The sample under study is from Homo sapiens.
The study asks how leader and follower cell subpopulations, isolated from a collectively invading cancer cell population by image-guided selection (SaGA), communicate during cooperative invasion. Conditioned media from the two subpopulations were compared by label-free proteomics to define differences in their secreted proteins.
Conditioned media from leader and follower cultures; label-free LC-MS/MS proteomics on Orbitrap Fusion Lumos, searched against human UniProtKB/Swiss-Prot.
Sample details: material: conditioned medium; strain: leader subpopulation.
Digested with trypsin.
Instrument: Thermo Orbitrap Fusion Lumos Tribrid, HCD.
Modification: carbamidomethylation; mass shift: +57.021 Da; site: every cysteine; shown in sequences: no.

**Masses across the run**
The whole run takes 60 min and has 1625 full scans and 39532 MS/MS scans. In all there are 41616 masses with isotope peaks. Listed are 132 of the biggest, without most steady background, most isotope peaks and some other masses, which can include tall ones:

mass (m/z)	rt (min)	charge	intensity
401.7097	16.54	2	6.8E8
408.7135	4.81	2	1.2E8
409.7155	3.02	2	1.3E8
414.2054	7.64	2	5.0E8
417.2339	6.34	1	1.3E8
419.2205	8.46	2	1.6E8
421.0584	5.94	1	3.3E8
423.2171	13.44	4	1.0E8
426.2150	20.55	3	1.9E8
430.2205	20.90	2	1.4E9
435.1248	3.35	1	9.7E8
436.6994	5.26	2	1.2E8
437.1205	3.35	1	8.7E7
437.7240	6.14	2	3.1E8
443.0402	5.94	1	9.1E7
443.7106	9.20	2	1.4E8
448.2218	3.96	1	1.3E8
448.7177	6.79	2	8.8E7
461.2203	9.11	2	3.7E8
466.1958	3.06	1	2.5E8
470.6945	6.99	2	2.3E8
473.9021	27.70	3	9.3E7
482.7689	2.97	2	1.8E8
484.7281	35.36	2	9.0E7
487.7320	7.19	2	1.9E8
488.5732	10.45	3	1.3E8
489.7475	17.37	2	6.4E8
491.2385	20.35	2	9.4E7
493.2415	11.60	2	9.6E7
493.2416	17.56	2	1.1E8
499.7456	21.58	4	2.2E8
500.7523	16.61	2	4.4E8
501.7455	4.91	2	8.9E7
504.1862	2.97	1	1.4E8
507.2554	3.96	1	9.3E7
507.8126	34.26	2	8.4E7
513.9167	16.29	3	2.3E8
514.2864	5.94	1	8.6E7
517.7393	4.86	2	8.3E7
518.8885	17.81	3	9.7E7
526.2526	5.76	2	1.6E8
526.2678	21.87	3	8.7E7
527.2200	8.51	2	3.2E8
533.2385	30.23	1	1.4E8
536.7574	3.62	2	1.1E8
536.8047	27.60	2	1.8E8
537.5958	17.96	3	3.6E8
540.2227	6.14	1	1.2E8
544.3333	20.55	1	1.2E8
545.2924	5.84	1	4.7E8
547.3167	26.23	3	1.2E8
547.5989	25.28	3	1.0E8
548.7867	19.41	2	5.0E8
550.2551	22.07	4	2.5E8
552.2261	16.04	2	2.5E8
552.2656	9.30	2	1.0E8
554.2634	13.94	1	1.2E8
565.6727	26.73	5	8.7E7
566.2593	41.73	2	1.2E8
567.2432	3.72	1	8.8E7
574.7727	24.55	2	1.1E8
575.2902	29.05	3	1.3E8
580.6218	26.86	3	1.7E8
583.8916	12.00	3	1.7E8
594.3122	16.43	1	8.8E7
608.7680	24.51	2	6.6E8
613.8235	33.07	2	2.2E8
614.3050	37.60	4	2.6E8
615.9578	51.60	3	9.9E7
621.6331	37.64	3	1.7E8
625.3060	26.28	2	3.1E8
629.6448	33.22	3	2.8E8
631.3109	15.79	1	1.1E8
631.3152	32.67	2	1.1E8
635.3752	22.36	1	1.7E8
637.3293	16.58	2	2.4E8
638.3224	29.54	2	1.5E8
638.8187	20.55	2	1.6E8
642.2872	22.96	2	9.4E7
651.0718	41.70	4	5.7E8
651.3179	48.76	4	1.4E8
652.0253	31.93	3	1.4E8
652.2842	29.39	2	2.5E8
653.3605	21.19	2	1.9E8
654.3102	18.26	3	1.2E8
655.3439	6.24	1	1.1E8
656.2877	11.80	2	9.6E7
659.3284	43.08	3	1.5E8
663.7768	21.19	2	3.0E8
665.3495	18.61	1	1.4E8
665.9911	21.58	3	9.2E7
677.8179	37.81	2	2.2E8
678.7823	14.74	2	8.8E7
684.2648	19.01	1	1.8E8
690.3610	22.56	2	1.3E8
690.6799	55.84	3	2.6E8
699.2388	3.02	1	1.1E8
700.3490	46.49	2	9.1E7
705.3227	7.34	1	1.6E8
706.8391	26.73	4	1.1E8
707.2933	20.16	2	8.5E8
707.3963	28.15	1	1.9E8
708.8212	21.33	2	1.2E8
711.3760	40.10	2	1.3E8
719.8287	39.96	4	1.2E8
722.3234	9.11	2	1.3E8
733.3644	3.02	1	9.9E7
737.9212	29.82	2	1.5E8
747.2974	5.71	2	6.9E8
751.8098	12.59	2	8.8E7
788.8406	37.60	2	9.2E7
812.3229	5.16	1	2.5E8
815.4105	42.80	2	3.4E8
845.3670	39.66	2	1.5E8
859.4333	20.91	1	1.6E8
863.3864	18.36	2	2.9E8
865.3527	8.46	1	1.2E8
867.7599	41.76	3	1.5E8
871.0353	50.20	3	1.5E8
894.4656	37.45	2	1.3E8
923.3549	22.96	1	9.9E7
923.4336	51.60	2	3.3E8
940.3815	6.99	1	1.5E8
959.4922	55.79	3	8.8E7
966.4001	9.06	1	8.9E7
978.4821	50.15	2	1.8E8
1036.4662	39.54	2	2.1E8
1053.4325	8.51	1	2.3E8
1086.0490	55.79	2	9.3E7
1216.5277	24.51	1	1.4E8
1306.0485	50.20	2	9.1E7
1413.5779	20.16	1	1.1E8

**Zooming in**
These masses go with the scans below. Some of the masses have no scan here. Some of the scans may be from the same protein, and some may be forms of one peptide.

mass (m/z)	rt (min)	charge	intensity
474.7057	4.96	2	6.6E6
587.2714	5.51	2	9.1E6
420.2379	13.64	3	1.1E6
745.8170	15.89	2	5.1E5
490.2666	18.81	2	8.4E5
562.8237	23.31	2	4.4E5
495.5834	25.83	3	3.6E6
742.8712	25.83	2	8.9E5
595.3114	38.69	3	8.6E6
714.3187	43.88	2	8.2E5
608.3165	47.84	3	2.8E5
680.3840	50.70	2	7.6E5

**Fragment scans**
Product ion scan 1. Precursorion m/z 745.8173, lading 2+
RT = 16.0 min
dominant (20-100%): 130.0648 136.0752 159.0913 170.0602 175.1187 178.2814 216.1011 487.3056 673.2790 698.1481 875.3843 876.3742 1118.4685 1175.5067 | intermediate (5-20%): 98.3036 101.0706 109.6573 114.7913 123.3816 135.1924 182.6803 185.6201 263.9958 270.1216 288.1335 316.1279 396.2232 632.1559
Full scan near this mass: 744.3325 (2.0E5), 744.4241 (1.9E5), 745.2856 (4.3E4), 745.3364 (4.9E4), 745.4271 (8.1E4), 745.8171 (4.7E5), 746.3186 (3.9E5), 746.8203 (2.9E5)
Matched peaks: 175.1187 (y1 +R) | 875.3843 (y8) | 1175.5067 (y11 +GGW) | 316.1279 (b2 +WE) | 673.2790 (b6) | 288.1335 (a2) | 101.0706 (imm Q) | 159.0913 (imm W)
Plausible peptides:
1. WEGGWGGAQEEER - fairly confident
From: C-type lectin domain family 11 member A (CLEC11A, Q9Y240)

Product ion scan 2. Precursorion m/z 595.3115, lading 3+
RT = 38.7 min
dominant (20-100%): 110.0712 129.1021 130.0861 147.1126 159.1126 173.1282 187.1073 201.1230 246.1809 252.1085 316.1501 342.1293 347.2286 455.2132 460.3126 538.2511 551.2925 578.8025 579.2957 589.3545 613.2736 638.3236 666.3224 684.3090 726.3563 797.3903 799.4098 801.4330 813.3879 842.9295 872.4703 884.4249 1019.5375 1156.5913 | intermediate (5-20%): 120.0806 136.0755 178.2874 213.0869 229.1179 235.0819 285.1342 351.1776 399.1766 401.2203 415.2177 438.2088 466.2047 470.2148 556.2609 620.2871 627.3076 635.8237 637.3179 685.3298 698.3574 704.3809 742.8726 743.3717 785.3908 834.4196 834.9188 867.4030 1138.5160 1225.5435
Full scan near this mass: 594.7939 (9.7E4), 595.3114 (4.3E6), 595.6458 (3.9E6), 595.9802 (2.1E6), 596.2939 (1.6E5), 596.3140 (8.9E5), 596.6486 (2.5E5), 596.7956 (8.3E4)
Matched peaks: 147.1126 (y1 +K) | 246.1809 (y2 +V) | 347.2286 (y3 +T) | 460.3126 (y4 +L) | 589.3545 (y5 +E) | 704.3809 (y6 +D) | 801.4330 (y7 +P) | 401.2203 (y7 2+) | 872.4703 (y8 +A) | 1019.5375 (y9 +F) | 1156.5913 (y10 +H) | 578.8025 (y10 2+) | 635.8237 (y11 2+ +N) | 742.8726 (y13 2+ +DV) | 799.4098 (y14 2+ +L) | 842.9295 (y15 2+ +S) | 187.1073 (b2 +VS) | 415.2177 (b4 +LD) | 129.1021 (y1-H2O) | 130.0861 (y1-NH3) | 627.3076 (y11-NH3 2+) | 834.4196 (y15-NH3 2+) | 159.1126 (a2) | 173.1282 (internal-SL-CO) | 201.1230 (internal-SL) | 213.0869 (internal-PD) | 229.1179 (internal-LD) | 252.1085 (internal-NH) | 285.1342 (internal-HF) | 316.1501 (internal-SLD) | 342.1293 (internal-PDE) | 351.1776 (internal-VNH) | 399.1766 (internal-NHF) | 455.2132 (internal-PDEL) | 466.2047 (internal-DVNH) | 470.2148 (internal-NHFA) | 556.2609 (internal-PDELT) | 110.0712 (imm H) | 120.0806 (imm F) | 743.3717 (y13 2+ isotope) | 834.9188 (y15-NH3 2+ isotope)
Plausible peptides:
1. VSLDVNHFAPDELTVK - confident
From: Heat shock protein beta-1 (HSPB1, P04792)

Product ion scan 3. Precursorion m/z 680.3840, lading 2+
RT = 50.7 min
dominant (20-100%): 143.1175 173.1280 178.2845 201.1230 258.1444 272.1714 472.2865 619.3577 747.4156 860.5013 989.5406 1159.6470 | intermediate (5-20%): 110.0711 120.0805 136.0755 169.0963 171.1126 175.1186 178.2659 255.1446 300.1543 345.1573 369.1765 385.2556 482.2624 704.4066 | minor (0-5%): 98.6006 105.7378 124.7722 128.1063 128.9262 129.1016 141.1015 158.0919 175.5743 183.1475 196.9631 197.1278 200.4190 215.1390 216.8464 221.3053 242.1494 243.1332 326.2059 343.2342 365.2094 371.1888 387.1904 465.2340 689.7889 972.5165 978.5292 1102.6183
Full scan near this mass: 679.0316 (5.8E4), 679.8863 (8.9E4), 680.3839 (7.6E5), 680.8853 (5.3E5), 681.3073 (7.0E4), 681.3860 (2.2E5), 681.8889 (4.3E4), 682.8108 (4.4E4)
Matched peaks: 175.1186 (y1 +R) | 272.1714 (y2 +P) | 385.2556 (y3 +I) | 472.2865 (y4 +S) | 619.3577 (y5 +F) | 747.4156 (y6 +Q) | 860.5013 (y7 +L) | 989.5406 (y8 +E) | 1102.6183 (y9 +L) | 1159.6470 (y10 +G) | 201.1230 (b2 +SI) | 258.1444 (b3 +G) | 158.0919 (y1-NH3) | 255.1446 (y2-NH3) | 365.2094 (y6-H2O 2+) | 972.5165 (y8-NH3) | 482.2624 (b5-H2O) | 173.1280 (a2) | 143.1175 (internal-IG-CO) | 171.1126 (internal-IG) | 215.1390 (internal-LE-CO) | 242.1494 (internal-LQ) | 243.1332 (internal-LE) | 300.1543 (internal-GLE) | 120.0805 (imm F)
Plausible peptides:
1. SIGLELQFSIPR - confident
From: CUB domain-containing protein 1 (CDCP1, Q9H5V8)

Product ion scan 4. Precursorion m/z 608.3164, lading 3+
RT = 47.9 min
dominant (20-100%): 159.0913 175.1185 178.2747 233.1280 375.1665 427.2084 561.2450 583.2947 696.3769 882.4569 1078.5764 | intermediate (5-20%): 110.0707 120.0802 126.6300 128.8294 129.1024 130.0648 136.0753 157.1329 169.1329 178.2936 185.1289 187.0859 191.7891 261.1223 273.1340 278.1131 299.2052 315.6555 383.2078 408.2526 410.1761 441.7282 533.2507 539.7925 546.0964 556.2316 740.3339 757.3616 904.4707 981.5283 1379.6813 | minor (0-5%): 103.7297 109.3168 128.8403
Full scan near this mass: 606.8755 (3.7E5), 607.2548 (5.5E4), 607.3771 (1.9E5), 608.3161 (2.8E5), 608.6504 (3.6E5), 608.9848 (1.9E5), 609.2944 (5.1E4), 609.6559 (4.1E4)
Matched peaks: 175.1185 (y1 +R) | 427.2084 (y3 +HD) | 583.2947 (y5 +GV) | 696.3769 (y6 +L) | 882.4569 (y7 +W) | 441.7282 (y7 2+) | 981.5283 (y8 +V) | 1078.5764 (y9 +P) | 539.7925 (y9 2+) | 185.1289 (b2 +LA) | 410.1761 (y3-NH3) | 157.1329 (a2) | 233.1280 (internal-PY-CO) | 261.1223 (internal-PY) | 278.1131 (internal-YN) | 375.1665 (internal-PYN) | 383.2078 (internal-WPV) | 561.2450 (internal-PYNW) | 757.3616 (internal-PYNWPV) | 110.0707 (imm H) | 136.0753 (imm Y) | 159.0913 (imm W)
Plausible peptides:
1. LAPYNWPVWLGVHDR - confident
From: C-type lectin domain family 11 member A (CLEC11A, Q9Y240)

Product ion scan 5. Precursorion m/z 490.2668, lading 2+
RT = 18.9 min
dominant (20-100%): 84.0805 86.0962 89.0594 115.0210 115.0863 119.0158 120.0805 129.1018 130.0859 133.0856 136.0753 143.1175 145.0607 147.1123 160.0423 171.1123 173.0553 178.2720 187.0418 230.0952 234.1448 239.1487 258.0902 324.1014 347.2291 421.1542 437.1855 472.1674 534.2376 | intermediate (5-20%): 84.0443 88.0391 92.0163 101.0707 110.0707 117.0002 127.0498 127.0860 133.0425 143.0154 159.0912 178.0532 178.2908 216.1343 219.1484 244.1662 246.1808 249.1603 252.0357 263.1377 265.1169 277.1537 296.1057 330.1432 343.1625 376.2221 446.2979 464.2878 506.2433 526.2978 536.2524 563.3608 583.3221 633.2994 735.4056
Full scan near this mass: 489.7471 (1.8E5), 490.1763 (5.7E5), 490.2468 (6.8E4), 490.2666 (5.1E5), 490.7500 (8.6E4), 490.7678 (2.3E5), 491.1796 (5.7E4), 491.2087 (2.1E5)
Matched peaks: 147.1123 (y1 +K) | 234.1448 (y2 +S) | 347.2291 (y3 +I) | 446.2979 (y4 +V) | 258.0902 (b2 +PC) | 421.1542 (b3 +Y) | 534.2376 (b4 +I) | 129.1018 (y1-H2O) | 130.0859 (y1-NH3) | 216.1343 (y2-H2O) | 230.0952 (a2) | 506.2433 (a4) | 376.2221 (internal-YIV) | 437.1855 (internal-CYI) | 536.2524 (internal-CYIV) | 84.0805 (imm K-NH3) | 86.0962 (imm L/I) | 133.0425 (imm C(cam)) | 136.0753 (imm Y)
Plausible peptides:
1. PCYIVISK - confident
From: CUB domain-containing protein 1 (CDCP1, Q9H5V8)

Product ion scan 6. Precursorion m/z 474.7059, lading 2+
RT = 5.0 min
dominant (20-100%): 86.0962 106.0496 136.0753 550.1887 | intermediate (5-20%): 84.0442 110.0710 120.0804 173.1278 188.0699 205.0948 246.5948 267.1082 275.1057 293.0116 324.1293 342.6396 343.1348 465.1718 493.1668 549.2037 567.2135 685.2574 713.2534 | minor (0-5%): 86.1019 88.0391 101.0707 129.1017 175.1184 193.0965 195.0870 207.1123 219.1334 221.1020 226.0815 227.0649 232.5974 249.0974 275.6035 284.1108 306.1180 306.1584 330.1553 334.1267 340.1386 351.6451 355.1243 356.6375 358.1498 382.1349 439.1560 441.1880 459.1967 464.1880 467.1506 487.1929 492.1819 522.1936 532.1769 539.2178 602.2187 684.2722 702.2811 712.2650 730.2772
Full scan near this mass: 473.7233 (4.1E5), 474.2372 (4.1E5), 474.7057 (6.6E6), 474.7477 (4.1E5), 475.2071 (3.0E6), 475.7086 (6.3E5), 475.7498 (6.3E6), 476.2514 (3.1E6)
Matched peaks: 106.0496 (y1 +S) | 219.1334 (y2 +I) | 567.2135 (b5) | 284.1108 (b5 2+) | 730.2772 (b6 +Y) | 88.0391 (y1-H2O) | 226.0815 (b2-H2O) | 227.0649 (b2-NH3) | 355.1243 (b3-H2O) | 492.1819 (b4-H2O) | 493.1668 (b4-NH3) | 246.5948 (b4-H2O 2+) | 549.2037 (b5-H2O) | 550.1887 (b5-NH3) | 275.1057 (b5-H2O 2+) | 712.2650 (b6-H2O) | 713.2534 (b6-NH3) | 356.6375 (b6-H2O 2+) | 101.0707 (a1) | 539.2178 (a5) | 702.2811 (a6) | 195.0870 (internal-HG) | 249.0974 (internal-EH-H2O) | 267.1082 (internal-EH) | 306.1180 (internal-EHG-H2O) | 324.1293 (internal-EHG) | 358.1498 (internal-HGY) | 382.1349 (internal-DEH) | 439.1560 (internal-DEHG) | 487.1929 (internal-EHGY) | 84.0442 (imm E-H2O) | 86.0962 (imm L/I) | 110.0710 (imm H) | 136.0753 (imm Y)
Plausible peptides:
1. QDEHGYIS - tentative
From: Heat shock protein beta-1 (HSPB1, P04792), if the peptide is right

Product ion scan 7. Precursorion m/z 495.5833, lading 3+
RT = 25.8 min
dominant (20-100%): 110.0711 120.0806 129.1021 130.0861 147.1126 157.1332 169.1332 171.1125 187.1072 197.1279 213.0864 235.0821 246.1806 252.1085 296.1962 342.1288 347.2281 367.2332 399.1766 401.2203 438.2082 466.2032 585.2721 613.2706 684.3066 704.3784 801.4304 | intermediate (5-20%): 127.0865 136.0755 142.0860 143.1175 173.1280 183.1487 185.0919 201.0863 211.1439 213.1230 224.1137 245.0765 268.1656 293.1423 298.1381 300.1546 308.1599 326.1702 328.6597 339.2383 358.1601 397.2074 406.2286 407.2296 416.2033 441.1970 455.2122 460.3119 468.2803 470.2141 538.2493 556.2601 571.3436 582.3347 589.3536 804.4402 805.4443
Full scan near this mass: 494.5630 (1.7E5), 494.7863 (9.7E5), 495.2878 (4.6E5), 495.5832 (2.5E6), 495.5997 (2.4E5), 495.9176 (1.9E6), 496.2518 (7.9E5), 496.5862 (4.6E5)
Against scan 2, this peptide measures about 299.18 Da lighter. The peaks in common include scan 2's y1, y2, y3, y4, y5, y6, y7 and y7 2+.
Matched peaks: 147.1126 (y1 +K) | 246.1806 (y2 +V) | 347.2281 (y3 +T) | 460.3119 (y4 +L) | 589.3536 (y5 +E) | 704.3784 (y6 +D) | 801.4304 (y7 +P) | 401.2203 (y7 2+) | 466.2032 (b4) | 613.2706 (b5 +F) | 684.3066 (b6 +A) | 129.1021 (y1-H2O) | 130.0861 (y1-NH3) | 571.3436 (y5-H2O) | 187.1072 (a2) | 438.2082 (a4) | 585.2721 (a5) | 342.1288 (internal-PDE) | 358.1601 (internal-DEL) | 399.1766 (internal-NHF) | 455.2122 (internal-PDEL) | 470.2141 (internal-NHFA) | 556.2601 (internal-PDELT) | 110.0711 (imm H) | 120.0806 (imm F)
Plausible peptides:
1. DVNHFAPDELTVK - confident
From: Heat shock protein beta-1 (HSPB1, P04792)

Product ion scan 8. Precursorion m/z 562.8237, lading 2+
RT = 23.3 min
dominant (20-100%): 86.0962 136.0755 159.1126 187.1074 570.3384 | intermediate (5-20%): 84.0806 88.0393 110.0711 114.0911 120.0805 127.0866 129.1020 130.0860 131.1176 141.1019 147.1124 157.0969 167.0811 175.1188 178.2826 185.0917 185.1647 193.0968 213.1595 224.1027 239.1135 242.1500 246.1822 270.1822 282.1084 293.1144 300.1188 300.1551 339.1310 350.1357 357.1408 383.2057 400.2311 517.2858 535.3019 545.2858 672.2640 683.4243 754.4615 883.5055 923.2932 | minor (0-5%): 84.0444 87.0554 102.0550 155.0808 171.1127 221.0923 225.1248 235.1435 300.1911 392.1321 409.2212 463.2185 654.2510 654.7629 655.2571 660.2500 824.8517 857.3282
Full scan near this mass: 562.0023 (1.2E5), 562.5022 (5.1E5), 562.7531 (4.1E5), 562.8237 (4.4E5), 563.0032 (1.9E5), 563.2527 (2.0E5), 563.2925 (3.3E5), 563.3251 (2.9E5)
Matched peaks: 175.1188 (y1 +R) | 400.2311 (y4 +PAG) | 570.3384 (y6 +GL) | 683.4243 (y7 +L) | 754.4615 (y8 +A) | 883.5055 (y9 +E) | 242.1500 (b2 +LQ) | 383.2057 (y4-NH3) | 225.1248 (b2-NH3) | 84.0444 (imm E-H2O) | 86.0962 (imm L/I) | 102.0550 (imm E)
Plausible peptides:
1. LQEALGLPAGR - confident
From: C-type lectin domain family 11 member A (CLEC11A, Q9Y240)

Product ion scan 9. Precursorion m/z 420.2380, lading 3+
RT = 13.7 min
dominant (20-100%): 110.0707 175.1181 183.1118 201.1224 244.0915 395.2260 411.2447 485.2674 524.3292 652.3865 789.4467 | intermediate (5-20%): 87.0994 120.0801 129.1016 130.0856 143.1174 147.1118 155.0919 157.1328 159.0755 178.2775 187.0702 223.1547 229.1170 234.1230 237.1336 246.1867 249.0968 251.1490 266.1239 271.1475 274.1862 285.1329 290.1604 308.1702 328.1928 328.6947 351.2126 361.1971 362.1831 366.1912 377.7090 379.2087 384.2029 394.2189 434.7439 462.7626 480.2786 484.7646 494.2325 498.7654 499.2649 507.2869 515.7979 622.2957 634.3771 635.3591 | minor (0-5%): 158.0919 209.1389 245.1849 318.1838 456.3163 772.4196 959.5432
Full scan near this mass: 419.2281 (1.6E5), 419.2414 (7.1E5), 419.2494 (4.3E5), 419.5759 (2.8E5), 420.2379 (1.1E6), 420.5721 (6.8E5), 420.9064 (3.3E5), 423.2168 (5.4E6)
Matched peaks: 175.1181 (y1 +R) | 274.1862 (y2 +V) | 411.2447 (y3 +H) | 524.3292 (y4 +L) | 652.3865 (y5 +Q) | 789.4467 (y6 +H) | 395.2260 (y6 2+) | 959.5432 (y8 +GL) | 480.2786 (y8 2+) | 515.7979 (y9 2+ +A) | 229.1170 (b2 +LD) | 158.0919 (y1-NH3) | 394.2189 (y3-NH3) | 635.3591 (y5-NH3) | 318.1838 (y5-NH3 2+) | 772.4196 (y6-NH3) | 507.2869 (y9-NH3 2+) | 201.1224 (a2) | 159.0755 (internal-DA-CO) | 187.0702 (internal-DA) | 209.1389 (internal-HV-CO) | 223.1547 (internal-LH-CO) | 237.1336 (internal-HV) | 244.0915 (internal-DAG) | 251.1490 (internal-LH) | 266.1239 (internal-HQ) | 308.1702 (internal-GLH) | 379.2087 (internal-LHQ) | 110.0707 (imm H)
Plausible peptides:
1. LDAGLHQLHVR - confident
From: C-type lectin domain family 11 member A (CLEC11A, Q9Y240)

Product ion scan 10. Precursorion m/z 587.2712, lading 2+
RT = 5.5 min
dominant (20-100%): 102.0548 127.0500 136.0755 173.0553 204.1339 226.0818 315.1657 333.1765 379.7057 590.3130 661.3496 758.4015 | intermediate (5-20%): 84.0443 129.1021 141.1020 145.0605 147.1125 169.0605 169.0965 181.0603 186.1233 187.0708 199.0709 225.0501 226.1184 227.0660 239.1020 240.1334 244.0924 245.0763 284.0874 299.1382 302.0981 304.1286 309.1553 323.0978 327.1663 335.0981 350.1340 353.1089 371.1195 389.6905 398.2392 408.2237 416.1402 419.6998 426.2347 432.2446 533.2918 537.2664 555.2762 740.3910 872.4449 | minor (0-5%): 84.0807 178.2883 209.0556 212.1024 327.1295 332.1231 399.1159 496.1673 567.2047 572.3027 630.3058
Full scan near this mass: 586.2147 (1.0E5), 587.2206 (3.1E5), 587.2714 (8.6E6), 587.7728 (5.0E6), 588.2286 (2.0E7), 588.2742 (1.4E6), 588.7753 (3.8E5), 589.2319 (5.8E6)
Matched peaks: 147.1125 (y1 +K) | 204.1339 (y2 +G) | 333.1765 (y3 +E) | 432.2446 (y4 +V) | 533.2918 (y5 +T) | 590.3130 (y6 +G) | 661.3496 (y7 +A) | 758.4015 (y8 +P) | 379.7057 (y8 2+) | 872.4449 (y9 +N) | 173.0553 (b2 +GD) | 302.0981 (b3 +E) | 416.1402 (b4 +N) | 129.1021 (y1-H2O) | 186.1233 (y2-H2O) | 315.1657 (y3-H2O) | 572.3027 (y6-H2O) | 740.3910 (y8-H2O) | 284.0874 (b3-H2O) | 399.1159 (b4-NH3) | 496.1673 (b5-NH3) | 567.2047 (b6-NH3) | 145.0605 (a2) | 141.1020 (internal-PA-CO) | 169.0605 (internal-EG-H2O) | 169.0965 (internal-PA) | 187.0708 (internal-EG) | 212.1024 (internal-NP) | 226.0818 (internal-EN-H2O) | 226.1184 (internal-PAG) | 227.0660 (internal-DE-H2O) | 244.0924 (internal-EN) | 245.0763 (internal-DE) | 327.1663 (internal-PAGT) | 426.2347 (internal-PAGTV) | 555.2762 (internal-PAGTVE) | 84.0443 (imm E-H2O) | 84.0807 (imm K-NH3) | 102.0548 (imm E)
Plausible peptides:
1. GDENPAGTVEGK - confident
From: C-type lectin domain family 11 member A (CLEC11A, Q9Y240)

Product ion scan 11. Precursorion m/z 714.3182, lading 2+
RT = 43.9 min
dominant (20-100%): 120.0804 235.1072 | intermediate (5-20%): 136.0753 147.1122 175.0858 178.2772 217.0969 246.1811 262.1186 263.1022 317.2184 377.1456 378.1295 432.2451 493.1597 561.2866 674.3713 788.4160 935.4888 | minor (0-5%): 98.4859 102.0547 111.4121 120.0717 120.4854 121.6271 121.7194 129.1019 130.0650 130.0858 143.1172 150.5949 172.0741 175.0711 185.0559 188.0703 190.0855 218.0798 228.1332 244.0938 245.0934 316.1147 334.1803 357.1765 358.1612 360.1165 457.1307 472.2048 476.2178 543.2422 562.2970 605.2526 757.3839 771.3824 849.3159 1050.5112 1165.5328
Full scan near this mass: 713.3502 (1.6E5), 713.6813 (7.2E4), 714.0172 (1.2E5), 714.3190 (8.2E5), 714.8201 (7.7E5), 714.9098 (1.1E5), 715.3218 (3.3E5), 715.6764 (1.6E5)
Matched peaks: 147.1122 (y1 +K) | 246.1811 (y2 +V) | 317.2184 (y3 +A) | 432.2451 (y4 +D) | 561.2866 (y5 +E) | 674.3713 (y6 +L) | 788.4160 (y7 +N) | 935.4888 (y8 +F) | 1050.5112 (y9 +D) | 1165.5328 (y10 +D) | 263.1022 (b2 +DF) | 378.1295 (b3 +D) | 493.1597 (b4 +D) | 129.1019 (y1-H2O) | 130.0858 (y1-NH3) | 771.3824 (y7-NH3) | 245.0934 (b2-H2O) | 360.1165 (b3-H2O) | 235.1072 (a2) | 228.1332 (internal-NL) | 262.1186 (internal-FN) | 316.1147 (internal-EDA) | 357.1765 (internal-NLE) | 358.1612 (internal-LED) | 377.1456 (internal-DFN) | 472.2048 (internal-NLED) | 102.0547 (imm E) | 120.0804 (imm F)
Plausible peptides:
1. DFDDFNLEDAVK - confident
From: CD99 antigen-like protein 2 (CD99L2, Q8TCZ2)

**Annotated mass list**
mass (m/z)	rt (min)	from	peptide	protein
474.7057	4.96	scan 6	QDEHGYIS (only a guess)	HSPB1, if the peptide is right
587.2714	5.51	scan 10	GDENPAGTVEGK	CLEC11A
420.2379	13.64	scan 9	LDAGLHQLHVR	CLEC11A
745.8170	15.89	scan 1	WEGGWGGAQEEER	CLEC11A
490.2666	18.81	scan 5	PCYIVISK	CDCP1
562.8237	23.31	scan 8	LQEALGLPAGR	CLEC11A
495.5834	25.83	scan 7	DVNHFAPDELTVK	HSPB1
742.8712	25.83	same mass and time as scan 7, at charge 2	DVNHFAPDELTVK	HSPB1
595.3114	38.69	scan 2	VSLDVNHFAPDELTVK	HSPB1
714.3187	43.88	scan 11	DFDDFNLEDAVK	CD99L2
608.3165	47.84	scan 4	LAPYNWPVWLGVHDR	CLEC11A
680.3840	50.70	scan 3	SIGLELQFSIPR	CDCP1

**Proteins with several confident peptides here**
- Scans 1, 4, 8, 9 and 10: 5 peptides of C-type lectin domain family 11 member A (CLEC11A, Q9Y240). These scans cover residues 29-41, 51-73, 118-128 and 231-245 of its 323 residues.
- Scans 2 and 7: 2 peptides of Heat shock protein beta-1 (HSPB1, P04792). These scans cover residues 97-112 of its 205 residues. Scan 6 may belong here too.
- Scans 3 and 5: 2 peptides of CUB domain-containing protein 1 (CDCP1, Q9H5V8). These scans cover residues 55-62 and 134-145 of its 836 residues.